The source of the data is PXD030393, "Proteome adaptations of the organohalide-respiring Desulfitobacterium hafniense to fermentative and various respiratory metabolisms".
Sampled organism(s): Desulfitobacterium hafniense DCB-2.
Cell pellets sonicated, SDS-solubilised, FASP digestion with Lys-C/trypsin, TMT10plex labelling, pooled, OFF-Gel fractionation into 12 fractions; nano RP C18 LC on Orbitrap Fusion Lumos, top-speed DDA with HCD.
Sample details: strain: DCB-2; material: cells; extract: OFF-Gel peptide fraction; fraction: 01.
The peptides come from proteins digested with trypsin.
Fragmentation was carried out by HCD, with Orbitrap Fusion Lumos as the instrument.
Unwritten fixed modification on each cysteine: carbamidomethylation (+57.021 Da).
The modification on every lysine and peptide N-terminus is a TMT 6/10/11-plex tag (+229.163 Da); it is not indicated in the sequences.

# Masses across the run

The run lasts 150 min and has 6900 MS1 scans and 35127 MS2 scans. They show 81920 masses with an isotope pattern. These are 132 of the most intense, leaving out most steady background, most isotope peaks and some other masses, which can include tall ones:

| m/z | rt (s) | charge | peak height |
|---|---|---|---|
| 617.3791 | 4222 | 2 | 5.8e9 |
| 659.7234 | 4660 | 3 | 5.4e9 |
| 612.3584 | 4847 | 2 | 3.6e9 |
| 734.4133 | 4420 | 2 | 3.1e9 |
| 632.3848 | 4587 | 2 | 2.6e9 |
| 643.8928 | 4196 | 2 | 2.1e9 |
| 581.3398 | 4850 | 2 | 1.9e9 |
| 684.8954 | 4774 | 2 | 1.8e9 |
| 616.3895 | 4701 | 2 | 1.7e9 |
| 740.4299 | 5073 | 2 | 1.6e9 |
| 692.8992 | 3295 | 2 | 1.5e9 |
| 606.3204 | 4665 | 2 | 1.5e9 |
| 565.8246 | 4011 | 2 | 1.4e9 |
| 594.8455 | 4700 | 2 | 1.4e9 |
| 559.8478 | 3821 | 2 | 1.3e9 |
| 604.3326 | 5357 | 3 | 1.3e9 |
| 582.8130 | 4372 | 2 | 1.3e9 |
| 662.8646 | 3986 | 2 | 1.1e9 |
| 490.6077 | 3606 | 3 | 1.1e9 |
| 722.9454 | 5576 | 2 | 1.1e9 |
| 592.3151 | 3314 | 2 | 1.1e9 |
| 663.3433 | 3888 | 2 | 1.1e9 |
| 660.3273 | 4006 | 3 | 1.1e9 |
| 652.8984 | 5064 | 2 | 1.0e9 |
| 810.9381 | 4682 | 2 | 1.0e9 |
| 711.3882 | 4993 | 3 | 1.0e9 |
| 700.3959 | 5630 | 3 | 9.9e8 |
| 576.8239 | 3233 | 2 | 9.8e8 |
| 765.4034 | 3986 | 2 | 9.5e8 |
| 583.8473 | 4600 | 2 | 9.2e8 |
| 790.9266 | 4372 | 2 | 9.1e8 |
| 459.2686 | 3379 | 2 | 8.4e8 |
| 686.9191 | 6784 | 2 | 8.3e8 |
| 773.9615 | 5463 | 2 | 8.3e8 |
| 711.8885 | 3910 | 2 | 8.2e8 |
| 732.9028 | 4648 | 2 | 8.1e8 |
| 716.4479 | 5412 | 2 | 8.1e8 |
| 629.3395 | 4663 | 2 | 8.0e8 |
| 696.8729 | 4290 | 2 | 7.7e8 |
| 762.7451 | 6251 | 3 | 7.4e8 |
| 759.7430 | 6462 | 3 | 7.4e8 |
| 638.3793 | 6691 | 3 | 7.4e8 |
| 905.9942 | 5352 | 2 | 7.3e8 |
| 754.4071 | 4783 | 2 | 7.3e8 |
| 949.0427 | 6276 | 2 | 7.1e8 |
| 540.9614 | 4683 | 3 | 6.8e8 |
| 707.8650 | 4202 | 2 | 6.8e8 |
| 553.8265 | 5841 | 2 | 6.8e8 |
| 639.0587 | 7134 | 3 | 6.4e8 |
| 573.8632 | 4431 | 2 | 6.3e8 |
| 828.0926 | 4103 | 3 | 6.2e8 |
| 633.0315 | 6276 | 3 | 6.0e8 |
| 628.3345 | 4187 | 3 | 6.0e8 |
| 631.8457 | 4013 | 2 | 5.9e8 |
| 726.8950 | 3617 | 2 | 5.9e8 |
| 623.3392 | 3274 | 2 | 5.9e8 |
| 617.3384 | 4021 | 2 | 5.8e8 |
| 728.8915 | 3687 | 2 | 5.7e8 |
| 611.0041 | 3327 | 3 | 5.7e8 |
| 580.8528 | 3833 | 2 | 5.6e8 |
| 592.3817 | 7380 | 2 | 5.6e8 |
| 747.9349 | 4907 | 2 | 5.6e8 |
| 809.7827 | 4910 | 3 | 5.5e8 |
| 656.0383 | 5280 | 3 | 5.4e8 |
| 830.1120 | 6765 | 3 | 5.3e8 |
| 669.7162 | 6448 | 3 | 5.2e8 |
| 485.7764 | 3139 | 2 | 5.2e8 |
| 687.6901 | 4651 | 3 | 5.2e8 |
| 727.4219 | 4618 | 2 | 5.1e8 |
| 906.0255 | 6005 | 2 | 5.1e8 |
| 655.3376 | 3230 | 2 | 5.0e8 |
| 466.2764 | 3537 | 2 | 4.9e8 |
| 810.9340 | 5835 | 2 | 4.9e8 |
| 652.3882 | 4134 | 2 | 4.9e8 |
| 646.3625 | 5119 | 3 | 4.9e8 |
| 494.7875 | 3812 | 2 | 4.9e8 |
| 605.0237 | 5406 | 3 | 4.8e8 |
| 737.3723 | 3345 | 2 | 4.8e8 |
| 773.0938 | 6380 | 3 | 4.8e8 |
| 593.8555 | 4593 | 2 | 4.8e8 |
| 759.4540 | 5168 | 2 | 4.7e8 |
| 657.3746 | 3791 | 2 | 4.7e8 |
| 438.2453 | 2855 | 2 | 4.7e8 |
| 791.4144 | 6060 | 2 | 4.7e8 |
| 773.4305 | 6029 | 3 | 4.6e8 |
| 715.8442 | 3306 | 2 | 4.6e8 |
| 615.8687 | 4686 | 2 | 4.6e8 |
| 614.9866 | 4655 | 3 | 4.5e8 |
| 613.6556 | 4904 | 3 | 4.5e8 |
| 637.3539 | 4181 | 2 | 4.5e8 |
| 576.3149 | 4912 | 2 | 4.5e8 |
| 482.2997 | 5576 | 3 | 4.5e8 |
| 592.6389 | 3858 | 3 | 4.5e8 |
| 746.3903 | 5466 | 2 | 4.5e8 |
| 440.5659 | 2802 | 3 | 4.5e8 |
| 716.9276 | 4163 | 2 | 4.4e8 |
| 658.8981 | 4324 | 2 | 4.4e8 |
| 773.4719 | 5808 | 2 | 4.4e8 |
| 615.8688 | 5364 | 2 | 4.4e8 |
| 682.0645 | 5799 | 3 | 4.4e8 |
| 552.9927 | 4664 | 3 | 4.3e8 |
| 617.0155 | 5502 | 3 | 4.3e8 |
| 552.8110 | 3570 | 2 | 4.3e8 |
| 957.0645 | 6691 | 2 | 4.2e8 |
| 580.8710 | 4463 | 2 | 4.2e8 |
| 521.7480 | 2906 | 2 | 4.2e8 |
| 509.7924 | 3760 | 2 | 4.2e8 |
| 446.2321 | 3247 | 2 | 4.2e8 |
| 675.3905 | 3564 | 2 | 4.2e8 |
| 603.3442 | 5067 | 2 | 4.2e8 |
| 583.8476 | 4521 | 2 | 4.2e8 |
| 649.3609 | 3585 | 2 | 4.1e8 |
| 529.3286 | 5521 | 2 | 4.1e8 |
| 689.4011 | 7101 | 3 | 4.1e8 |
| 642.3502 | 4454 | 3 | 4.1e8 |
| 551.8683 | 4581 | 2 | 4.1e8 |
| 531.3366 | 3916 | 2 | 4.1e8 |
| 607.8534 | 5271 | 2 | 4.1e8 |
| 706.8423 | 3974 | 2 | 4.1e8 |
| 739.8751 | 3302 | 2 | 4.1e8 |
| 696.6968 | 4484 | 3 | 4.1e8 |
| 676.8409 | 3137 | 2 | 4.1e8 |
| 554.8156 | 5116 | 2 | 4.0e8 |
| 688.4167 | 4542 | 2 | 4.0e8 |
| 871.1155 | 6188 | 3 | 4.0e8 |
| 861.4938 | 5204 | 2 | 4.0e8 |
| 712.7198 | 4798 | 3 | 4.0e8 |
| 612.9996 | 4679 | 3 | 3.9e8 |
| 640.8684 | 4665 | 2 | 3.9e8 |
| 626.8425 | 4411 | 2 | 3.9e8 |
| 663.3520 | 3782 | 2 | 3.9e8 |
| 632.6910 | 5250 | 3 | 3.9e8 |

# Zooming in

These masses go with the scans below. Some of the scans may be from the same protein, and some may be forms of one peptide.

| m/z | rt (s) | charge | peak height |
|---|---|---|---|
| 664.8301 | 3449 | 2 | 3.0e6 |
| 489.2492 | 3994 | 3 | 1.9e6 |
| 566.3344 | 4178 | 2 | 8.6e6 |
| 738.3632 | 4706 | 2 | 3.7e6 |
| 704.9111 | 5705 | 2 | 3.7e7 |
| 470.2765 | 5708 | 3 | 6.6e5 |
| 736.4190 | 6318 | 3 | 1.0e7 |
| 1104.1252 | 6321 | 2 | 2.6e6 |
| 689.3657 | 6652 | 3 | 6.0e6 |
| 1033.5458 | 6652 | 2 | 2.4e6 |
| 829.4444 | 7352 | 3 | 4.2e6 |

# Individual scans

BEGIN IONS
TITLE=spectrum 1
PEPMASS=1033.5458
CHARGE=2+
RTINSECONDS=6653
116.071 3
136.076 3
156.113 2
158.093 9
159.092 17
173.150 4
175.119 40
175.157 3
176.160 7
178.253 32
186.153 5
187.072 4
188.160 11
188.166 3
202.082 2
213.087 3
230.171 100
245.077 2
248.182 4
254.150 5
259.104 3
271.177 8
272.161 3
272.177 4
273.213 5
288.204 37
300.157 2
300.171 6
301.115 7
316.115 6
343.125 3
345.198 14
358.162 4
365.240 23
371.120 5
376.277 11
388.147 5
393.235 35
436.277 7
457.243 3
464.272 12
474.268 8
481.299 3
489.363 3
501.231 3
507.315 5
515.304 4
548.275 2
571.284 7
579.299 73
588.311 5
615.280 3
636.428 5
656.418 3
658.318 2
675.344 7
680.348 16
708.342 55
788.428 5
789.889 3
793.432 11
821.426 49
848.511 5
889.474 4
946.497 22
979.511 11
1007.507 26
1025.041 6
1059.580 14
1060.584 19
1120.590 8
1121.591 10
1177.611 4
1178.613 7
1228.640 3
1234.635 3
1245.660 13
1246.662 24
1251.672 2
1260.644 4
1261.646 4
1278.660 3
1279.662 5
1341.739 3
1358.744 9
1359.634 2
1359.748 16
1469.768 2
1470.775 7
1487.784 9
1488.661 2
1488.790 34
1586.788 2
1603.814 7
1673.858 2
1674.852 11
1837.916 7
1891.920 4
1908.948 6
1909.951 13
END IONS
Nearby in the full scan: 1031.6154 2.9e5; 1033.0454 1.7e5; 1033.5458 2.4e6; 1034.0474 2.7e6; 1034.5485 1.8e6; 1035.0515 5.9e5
What it could be:
1. YADELWLGTLSNGEIR [confident, 99%]
Explained peaks:
ion	m/z
imm(Y)	136.076
y1-17	158.093
imm(W)	159.092
y1	175.119
AD internal	187.072
SN internal	202.082
cleaved tag	230.171
DE internal	245.077
LGT-18 internal	254.150
SNG internal	259.104
y2-17	271.177
LGT internal	272.161
LW-28 internal	272.177
y2	288.204
GEI internal	300.157
LW internal	300.171
NGE internal	301.115
ADE internal	316.115
DEL internal	358.162
a1	365.240
SNGE internal	388.147
b1	393.235
a2	436.277
y4-17	457.243
b2	464.272
y4	474.268
y5-17	571.284
b3	579.299
y5	588.311
y6-17	658.318
y6	675.344
a4	680.348
b4	708.342
y7	788.428
a5	793.432
b5	821.426
y8	889.474
y9	946.497
a6	979.511
b6	1007.507
y10	1059.580
b7	1120.590
b7 13C	1121.591
b8	1177.611
y11-17	1228.640
y11	1245.660
b9-18	1260.644
b9-18 13C	1261.646
b9	1278.660
y12	1358.744
y13-18	1469.768
y13-17	1470.775
y13	1487.784
y15	1673.858

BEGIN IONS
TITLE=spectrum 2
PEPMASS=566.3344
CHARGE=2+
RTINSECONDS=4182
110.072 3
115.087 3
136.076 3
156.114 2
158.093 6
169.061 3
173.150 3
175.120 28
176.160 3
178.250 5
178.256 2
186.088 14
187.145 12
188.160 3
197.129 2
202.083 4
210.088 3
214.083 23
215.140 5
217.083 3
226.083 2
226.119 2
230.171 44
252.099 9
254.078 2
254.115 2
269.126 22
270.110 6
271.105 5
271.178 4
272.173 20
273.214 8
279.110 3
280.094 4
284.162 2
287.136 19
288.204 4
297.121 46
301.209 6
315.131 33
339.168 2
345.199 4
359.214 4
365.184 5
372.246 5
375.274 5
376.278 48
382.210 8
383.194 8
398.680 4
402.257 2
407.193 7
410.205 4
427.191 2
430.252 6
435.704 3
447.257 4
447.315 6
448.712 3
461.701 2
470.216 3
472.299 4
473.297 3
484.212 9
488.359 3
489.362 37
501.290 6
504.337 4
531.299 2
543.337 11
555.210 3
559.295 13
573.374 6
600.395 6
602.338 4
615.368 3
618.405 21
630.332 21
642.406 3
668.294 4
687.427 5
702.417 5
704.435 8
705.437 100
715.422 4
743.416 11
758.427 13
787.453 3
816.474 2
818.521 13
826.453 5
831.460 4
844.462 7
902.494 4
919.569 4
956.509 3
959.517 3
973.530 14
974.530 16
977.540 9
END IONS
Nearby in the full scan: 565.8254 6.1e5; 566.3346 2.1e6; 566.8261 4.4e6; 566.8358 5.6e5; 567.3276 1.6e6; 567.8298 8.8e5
What it could be:
1. AEEAITLR [confident, 99%]
Explained peaks:
ion	m/z
y1-17	158.093
y1	175.120
cleaved tag	230.171
y2-17	271.178
a1	273.214
y2	288.204
b1	301.209
a2	402.257
b2	430.252
a3	531.299
b3	559.295
y5	573.374
a4	602.338
b4	630.332
y6	702.417
a5	715.422
b5	743.416
a6	816.474
b6-18	826.453
y7	831.460
b6	844.462

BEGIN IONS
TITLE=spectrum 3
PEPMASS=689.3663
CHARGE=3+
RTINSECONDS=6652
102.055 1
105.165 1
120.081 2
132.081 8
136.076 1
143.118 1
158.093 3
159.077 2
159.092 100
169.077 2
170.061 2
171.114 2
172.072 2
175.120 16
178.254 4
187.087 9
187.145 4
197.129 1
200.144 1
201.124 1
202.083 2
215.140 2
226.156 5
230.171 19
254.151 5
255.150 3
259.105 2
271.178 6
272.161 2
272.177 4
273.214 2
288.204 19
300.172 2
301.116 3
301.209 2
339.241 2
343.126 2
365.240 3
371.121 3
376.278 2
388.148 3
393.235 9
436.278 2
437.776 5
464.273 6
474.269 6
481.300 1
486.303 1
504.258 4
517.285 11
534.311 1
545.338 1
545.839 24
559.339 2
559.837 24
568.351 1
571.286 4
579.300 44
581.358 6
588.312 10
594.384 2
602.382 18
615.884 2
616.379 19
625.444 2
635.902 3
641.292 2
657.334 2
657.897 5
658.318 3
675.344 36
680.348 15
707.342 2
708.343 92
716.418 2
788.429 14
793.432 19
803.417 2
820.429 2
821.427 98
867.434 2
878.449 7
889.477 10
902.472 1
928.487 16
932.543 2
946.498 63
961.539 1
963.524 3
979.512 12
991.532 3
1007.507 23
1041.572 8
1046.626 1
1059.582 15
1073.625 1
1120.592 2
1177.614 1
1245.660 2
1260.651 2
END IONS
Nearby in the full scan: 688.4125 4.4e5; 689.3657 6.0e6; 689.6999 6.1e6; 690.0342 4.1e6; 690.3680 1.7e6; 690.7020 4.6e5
Same neutral mass as scan 1, at another charge and at about the same time. Recurring here: that scan's y4, y5, y6, y7, y8, y9, y10 and y11.
What it could be:
1. YADELWLGTLSNGEIR [confident, 99%]
Explained peaks:
ion	m/z
imm(E)	102.055
imm(Y)	136.076
LG-28 internal	143.118
y1-17	158.093
GT internal	159.077
imm(W)	159.092
LG internal	171.114
NG internal	172.072
y1	175.120
TL-28 internal	187.145
TL-18 internal	197.129
LS internal	201.124
SN internal	202.083
TL internal	215.140
cleaved tag	230.171
LGT-18 internal	254.151
SNG internal	259.105
y2-17	271.178
LGT internal	272.161
LW-28 internal	272.177
y2	288.204
LW internal	300.172
NGE internal	301.116
a1	365.240
SNGE internal	388.148
b1	393.235
a2	436.278
b2	464.273
y4	474.269
y5-17	571.286
b3	579.300
y5	588.312
y6-18	657.334
y6-17	658.318
y6	675.344
a4	680.348
b4	708.343
y7	788.429
a5	793.432
b5-18	803.417
b5	821.427
y8	889.477
y9-18	928.487
y9	946.498
a6	979.512
b6	1007.507
y10-18	1041.572
y10	1059.582
b7	1120.592
b8	1177.614
y11	1245.660
b9-18	1260.651

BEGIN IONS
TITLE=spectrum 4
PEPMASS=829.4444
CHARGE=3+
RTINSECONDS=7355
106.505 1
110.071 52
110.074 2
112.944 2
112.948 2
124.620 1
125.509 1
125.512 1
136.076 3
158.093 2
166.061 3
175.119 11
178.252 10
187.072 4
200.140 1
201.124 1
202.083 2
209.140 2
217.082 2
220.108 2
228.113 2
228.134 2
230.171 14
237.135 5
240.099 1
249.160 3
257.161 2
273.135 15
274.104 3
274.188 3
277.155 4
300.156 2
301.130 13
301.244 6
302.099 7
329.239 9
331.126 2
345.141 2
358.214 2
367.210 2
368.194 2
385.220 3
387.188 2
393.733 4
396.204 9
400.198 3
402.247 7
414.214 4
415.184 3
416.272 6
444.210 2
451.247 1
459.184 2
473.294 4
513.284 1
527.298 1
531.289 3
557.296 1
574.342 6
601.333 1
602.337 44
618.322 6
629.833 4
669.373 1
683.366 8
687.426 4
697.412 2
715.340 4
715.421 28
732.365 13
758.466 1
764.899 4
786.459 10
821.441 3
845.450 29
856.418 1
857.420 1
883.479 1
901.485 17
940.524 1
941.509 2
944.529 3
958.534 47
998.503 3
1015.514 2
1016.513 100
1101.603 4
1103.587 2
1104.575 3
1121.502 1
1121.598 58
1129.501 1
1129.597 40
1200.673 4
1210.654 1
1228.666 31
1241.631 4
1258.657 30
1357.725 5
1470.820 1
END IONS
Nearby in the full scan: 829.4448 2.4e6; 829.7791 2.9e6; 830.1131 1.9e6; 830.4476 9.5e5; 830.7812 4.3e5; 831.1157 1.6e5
What it could be:
1. VSGEIADDLVHYLLNSEQVR [confident, 99%]
Explained peaks:
ion	m/z
imm(H)	110.071
imm(Y)	136.076
y1-17	158.093
y1	175.119
GE internal	187.072
LN-28 internal	200.140
NS internal	202.083
VH-28 internal	209.140
SE internal	217.082
LN internal	228.134
cleaved tag	230.171
VH internal	237.135
YL-28 internal	249.160
y2-17	257.161
HY-28 internal	273.135
SGE internal	274.104
y2	274.188
YL internal	277.155
GEI internal	300.156
HY internal	301.130
a1	301.244
ADD internal	302.099
b1	329.239
NSE internal	331.126
SEQ internal	345.141
y3-17	385.220
SGEI internal	387.188
VHY internal	400.198
y3	402.247
HYL internal	414.214
IADD internal	415.184
b2	416.272
LNSE internal	444.210
NSEQ internal	459.184
b3	473.294
y4-18	513.284
HYLL internal	527.298
y4	531.289
a4	574.342
b4	602.337
y5	618.322
y10^2	629.833
b11^2	683.366
a5	687.426
b5-18	697.412
y6-17	715.340
b5	715.421
y6	732.365
a6	758.466
b12^2	764.899
b6	786.459
b13^2	821.441
y7	845.450
b7-18	883.479
b7	901.485
y8-18	940.524
y8-17	941.509
y8	958.534
b8-18	998.503
b8	1016.513
a9	1101.603
y9-18	1103.587
y9-17	1104.575
y9	1121.598
b9	1129.597
a10	1200.673
b10-18	1210.654
b10	1228.666
y10-17	1241.631
y10	1258.657
y11	1357.725
y12	1470.820

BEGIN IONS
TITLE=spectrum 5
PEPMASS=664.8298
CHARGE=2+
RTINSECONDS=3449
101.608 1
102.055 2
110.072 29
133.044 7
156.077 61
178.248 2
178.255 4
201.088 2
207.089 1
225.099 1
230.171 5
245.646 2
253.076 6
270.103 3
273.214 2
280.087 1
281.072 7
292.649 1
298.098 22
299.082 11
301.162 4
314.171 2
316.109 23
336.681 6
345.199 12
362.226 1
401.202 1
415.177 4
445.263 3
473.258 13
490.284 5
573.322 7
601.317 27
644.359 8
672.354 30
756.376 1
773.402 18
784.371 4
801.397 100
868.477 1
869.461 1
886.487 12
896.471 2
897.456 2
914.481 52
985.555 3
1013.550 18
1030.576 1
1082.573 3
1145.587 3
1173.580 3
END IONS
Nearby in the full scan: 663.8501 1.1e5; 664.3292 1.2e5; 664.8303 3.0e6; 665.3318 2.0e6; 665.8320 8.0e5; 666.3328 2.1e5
What it could be:
1. DQQAELVCH [confident, 99%]
Explained peaks:
ion	m/z
imm(E)	102.055
imm(H)	110.072
imm(C(cam))	133.044
y1	156.077
AE internal	201.088
cleaved tag	230.171
y2-18	298.098
AEL internal	314.171
y2	316.109
b1	345.199
y3	415.177
a2	445.263
b2	473.258
a3	573.322
b3	601.317
a4	644.359
b4	672.354
a5	773.402
b5-17	784.371
b5	801.397
a6	886.487
b6-18	896.471
b6-17	897.456
b6	914.481
a7	985.555
b7	1013.550
a8	1145.587
b8	1173.580

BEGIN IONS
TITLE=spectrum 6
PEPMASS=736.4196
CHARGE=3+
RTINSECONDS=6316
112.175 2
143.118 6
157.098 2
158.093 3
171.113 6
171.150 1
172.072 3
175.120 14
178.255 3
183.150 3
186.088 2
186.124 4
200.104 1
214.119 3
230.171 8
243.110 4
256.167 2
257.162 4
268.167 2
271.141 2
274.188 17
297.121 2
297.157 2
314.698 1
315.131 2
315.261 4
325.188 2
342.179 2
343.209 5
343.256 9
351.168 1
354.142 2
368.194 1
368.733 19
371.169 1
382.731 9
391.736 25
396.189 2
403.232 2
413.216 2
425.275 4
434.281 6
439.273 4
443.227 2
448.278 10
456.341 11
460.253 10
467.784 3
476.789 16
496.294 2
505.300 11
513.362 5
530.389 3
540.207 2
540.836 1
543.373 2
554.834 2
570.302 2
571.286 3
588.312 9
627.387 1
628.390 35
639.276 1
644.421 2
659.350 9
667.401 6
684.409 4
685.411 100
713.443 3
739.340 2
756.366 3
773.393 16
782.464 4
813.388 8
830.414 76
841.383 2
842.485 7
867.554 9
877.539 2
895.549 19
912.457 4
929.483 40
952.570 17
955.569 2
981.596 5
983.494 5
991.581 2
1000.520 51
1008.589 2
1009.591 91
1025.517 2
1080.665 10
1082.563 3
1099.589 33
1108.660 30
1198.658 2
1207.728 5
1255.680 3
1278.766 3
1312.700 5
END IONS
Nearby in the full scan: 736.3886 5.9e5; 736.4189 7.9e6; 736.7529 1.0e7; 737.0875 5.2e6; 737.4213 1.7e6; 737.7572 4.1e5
What it could be:
1. LLGDGPLGGVVAVGNAQGEVR [confident, 99%]
Explained peaks:
ion	m/z
LG-28 internal	143.118
GV internal	157.098
y1-17	158.093
LG internal	171.113
GN internal	172.072
y1	175.120
NA internal	186.088
AQ internal	200.104
GGV internal	214.119
cleaved tag	230.171
GNA internal	243.110
GVV internal	256.167
y2-17	257.162
GPL internal	268.167
VGN internal	271.141
y2	274.188
QGE-18 internal	297.121
QGE internal	315.131
a1	315.261
GPLG internal	325.188
AVGN internal	342.179
b1	343.256
GNAQ internal	371.169
y3	403.232
y4-17	443.227
b2	456.341
y4	460.253
b3	513.362
y5-18	570.302
y5-17	571.286
y5	588.312
b4	628.390
y6	659.350
b5-18	667.401
b5	685.411
y7-17	756.366
y7	773.393
b6	782.464
y8-17	813.388
y8	830.414
a7	867.554
b7-18	877.539
b7	895.549
y9-17	912.457
y9	929.483
b8	952.570
a9	981.596
y10-17	983.494
b9-18	991.581
y10	1000.520
b9	1009.591
a10	1080.665
y11-17	1082.563
y11	1099.589
b10	1108.660
y12	1198.658
b11	1207.728
y13	1255.680
b12	1278.766
y14	1312.700

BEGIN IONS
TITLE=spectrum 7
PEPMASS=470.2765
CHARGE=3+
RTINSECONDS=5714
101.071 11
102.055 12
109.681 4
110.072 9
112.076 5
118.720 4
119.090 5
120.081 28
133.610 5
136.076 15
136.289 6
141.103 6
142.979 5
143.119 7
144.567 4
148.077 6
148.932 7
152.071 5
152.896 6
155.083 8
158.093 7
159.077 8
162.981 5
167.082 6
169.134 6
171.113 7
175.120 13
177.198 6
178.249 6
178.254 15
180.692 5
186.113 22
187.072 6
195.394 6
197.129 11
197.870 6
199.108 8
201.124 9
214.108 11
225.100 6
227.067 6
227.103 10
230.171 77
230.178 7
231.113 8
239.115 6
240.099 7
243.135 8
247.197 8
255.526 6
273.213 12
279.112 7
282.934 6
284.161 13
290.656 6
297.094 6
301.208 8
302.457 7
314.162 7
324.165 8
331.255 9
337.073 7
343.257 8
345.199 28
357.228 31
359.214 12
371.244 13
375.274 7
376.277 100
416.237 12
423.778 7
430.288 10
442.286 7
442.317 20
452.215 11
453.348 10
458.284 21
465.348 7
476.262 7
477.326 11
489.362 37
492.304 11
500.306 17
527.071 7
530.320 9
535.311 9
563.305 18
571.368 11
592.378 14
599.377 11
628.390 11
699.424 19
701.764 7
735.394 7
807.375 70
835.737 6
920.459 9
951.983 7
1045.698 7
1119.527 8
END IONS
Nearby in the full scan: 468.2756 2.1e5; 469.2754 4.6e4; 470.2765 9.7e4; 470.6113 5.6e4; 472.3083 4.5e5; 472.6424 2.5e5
What it could be:
1. EGFEDLIK [confident, 98%]
Explained peaks:
ion	m/z
imm(E)	102.055
imm(F)	120.081
cleaved tag	230.171
b1	359.214
y1	376.277
b2	416.237
y2	489.362
a3	535.311
b3	563.305
b5	807.375
b6	920.459

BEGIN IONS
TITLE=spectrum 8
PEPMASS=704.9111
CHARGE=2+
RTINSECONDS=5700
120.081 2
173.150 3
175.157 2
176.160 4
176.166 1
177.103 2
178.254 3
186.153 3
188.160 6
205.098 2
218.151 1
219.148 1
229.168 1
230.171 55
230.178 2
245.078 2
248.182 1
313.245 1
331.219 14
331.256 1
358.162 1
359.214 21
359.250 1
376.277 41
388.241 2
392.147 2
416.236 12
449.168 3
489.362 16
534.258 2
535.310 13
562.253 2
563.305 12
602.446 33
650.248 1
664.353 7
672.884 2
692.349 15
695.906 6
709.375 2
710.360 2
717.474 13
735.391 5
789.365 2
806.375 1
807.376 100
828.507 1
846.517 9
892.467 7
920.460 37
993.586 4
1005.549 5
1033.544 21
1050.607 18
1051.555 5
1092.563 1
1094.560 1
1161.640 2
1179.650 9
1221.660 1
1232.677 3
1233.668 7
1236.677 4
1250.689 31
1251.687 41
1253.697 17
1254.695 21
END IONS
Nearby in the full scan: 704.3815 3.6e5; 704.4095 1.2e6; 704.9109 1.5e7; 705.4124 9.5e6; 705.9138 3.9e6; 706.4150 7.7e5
The same neutral mass as scan 7, in a different charge state and at about the same time. Recurring here: scan 7's b1, b2, b3, b5, b6, y1 and y2.
What it could be:
1. EGFEDLIK [confident, 99%]
Explained peaks:
ion	m/z
imm(F)	120.081
GF-28 internal	177.103
GF internal	205.098
cleaved tag	230.171
ED internal	245.078
a1	331.219
EDL internal	358.162
b1	359.214
y1-17	359.250
y1	376.277
a2	388.241
FED internal	392.147
b2	416.236
GFED internal	449.168
y2	489.362
a3	535.310
b3	563.305
y3	602.446
a4	664.353
b4	692.349
precursor-18^2	695.906
y4	717.474
b5-18	789.365
b5	807.376
y5-18	828.507
y5	846.517
a6	892.467
b6	920.460
y6	993.586
a7	1005.549
b7	1033.544
y7	1050.607

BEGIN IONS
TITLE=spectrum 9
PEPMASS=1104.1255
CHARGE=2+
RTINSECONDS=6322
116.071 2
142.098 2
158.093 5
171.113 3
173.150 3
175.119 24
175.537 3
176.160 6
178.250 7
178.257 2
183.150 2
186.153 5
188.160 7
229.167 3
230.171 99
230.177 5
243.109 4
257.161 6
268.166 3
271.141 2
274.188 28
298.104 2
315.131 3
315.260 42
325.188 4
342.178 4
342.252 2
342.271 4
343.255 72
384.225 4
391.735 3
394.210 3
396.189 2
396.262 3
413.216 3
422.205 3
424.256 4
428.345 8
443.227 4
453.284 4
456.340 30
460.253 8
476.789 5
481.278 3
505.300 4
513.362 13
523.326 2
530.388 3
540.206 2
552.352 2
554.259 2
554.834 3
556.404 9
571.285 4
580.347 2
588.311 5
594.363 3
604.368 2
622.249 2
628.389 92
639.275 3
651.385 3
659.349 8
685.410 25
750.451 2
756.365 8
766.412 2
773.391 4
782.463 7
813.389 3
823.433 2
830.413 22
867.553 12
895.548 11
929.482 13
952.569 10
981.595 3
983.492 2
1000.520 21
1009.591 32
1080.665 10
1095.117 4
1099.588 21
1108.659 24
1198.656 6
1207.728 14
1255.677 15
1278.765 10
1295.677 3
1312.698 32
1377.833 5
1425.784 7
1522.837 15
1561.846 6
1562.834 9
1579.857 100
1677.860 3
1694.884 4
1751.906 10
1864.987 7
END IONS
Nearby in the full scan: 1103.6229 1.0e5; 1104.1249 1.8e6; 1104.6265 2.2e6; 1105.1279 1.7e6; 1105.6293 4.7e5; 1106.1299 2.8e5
The same neutral mass as scan 6, at another charge and at about the same time. Recurring here: that scan's y7, y8, y9, y10, y11, y12, y13 and y14.
What it could be:
1. LLGDGPLGGVVAVGNAQGEVR [confident, 99%]
Explained peaks:
ion	m/z
y1-17	158.093
LG internal	171.113
y1	175.119
cleaved tag	230.171
GNA internal	243.109
y2-17	257.161
GPL internal	268.166
VGN internal	271.141
y2	274.188
QGE internal	315.131
a1	315.260
GPLG internal	325.188
AVGN internal	342.178
b1	343.255
PLGGV internal	424.256
a2	428.345
y4-17	443.227
b2	456.340
y4	460.253
b3	513.362
PLGGVV internal	523.326
y5-17	571.285
y5	588.311
b4	628.389
y6	659.349
b5	685.410
y7-17	756.365
y7	773.391
b6	782.463
y8-17	813.389
y8	830.413
a7	867.553
b7	895.548
y9	929.482
b8	952.569
a9	981.595
y10-17	983.492
y10	1000.520
b9	1009.591
a10	1080.665
precursor-18^2	1095.117
y11	1099.588
b10	1108.659
y12	1198.656
b11	1207.728
y13	1255.677
b12	1278.765
y14-17	1295.677
y14	1312.698
b13	1377.833
y15	1425.784
y16	1522.837
y17-18	1561.846
y17-17	1562.834
y17	1579.857
y18-17	1677.860
y18	1694.884
y19	1751.906
y20	1864.987

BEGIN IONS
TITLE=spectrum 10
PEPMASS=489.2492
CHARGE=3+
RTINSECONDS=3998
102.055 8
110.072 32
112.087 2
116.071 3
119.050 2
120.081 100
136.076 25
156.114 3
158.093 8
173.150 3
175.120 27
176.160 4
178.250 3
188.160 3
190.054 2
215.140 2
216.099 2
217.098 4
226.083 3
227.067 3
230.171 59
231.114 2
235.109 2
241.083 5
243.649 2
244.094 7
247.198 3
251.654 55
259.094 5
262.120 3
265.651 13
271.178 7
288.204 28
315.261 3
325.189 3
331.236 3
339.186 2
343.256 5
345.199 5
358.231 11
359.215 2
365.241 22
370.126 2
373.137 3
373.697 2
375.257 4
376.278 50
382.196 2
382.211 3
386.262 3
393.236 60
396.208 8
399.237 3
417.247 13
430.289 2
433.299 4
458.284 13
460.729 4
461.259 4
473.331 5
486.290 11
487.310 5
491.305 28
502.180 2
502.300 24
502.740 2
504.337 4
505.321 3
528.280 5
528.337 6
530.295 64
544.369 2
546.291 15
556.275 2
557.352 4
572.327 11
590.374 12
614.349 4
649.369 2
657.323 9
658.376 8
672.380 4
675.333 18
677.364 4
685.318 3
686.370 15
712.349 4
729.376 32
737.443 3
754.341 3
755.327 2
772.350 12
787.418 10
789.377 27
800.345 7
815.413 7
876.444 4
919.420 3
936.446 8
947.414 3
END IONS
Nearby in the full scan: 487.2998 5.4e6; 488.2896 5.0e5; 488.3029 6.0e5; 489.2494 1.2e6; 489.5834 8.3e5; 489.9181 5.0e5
What it could be:
1. YHFNEEELR [confident, 99%]
Explained peaks:
ion	m/z
imm(E)	102.055
imm(H)	110.072
imm(R-17)	112.087
imm(F)	120.081
imm(Y)	136.076
y1-17	158.093
y1	175.120
NE-28 internal	216.099
NE-18 internal	226.083
cleaved tag	230.171
EE-18 internal	241.083
NE internal	244.094
EE internal	259.094
FN internal	262.120
b2^2	265.651
y2-17	271.178
y2	288.204
b3^2	339.186
a1	365.241
NEE internal	373.137
b1	393.236
b4^2	396.208
y3-18	399.237
y3	417.247
b5^2	460.729
NEEE internal	502.180
a2	502.300
y4-18	528.280
b2	530.295
y4	546.291
a3	649.369
y5-18	657.323
y5	675.333
b3	677.364
y6-17	772.350
y6	789.377
y7-17	919.420
y7	936.446

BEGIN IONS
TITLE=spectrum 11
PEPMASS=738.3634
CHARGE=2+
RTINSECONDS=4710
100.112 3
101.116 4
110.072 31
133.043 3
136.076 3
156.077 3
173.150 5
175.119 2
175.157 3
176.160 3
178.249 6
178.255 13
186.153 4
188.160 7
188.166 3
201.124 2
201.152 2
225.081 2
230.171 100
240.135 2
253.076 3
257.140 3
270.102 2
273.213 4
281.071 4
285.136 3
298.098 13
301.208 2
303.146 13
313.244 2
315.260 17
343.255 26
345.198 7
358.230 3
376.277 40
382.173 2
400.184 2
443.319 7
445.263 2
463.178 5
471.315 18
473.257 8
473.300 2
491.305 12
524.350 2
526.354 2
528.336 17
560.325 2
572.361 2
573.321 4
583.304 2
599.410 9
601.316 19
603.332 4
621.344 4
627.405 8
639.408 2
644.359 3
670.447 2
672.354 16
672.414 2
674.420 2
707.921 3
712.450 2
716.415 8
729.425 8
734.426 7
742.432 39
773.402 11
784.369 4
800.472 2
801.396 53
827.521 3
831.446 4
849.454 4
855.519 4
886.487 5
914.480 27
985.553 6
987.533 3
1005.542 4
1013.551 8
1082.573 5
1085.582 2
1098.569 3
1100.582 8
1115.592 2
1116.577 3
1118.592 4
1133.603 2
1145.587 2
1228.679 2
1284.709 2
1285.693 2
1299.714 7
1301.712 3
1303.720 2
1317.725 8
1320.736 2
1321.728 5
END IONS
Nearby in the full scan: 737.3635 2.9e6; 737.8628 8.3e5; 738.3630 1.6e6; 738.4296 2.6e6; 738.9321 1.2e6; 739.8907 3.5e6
Compared with scan 5, the neutral mass is about 147.07 Da heavier. Shared peaks include scan 5's b1, b2, b3, b4, b5, b6 and b7. Moved by the same mass: scan 5's y1 to 303.146 (y2 here), y2 to 463.178 (y3 here).
What it could be:
1. DQQAELVCHF [confident, 99%]
Explained peaks:
ion	m/z
imm(H)	110.072
imm(C(cam))	133.043
cleaved tag	230.171
y2-18	285.136
y2	303.146
b1	345.198
a2	445.263
y3	463.178
b2	473.257
a3	573.321
b3-18	583.304
b3	601.316
a4	644.359
b4	672.354
a5	773.402
b5-17	784.369
b5	801.396
a6	886.487
b6	914.480
a7	985.553
b7	1013.551

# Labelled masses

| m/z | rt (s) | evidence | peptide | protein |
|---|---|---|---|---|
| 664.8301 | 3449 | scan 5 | DQQAELVCH | hslO |
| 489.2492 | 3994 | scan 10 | YHFNEEELR | hslO |
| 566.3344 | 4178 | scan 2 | AEEAITLR | hslO |
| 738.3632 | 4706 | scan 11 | DQQAELVCHF | hslO |
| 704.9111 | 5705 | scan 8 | EGFEDLIK | hslO |
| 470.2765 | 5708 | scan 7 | EGFEDLIK | hslO |
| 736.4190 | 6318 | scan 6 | LLGDGPLGGVVAVGNAQGEVR | hslO |
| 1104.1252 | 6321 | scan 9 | LLGDGPLGGVVAVGNAQGEVR | hslO |
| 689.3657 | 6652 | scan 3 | YADELWLGTLSNGEIR | hslO |
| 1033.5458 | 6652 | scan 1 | YADELWLGTLSNGEIR | hslO |
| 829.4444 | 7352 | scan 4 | VSGEIADDLVHYLLNSEQVR | hslO |

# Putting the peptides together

- Scans 1, 2, 3, 4, 5, 6, 7, 8, 9, 10 and 11: 8 peptides of 33 kDa chaperonin (hslO, B8FS68). These scans cover residues 5-20, 63-91, 139-158, 257-274 and 279-287 of its 294 residues.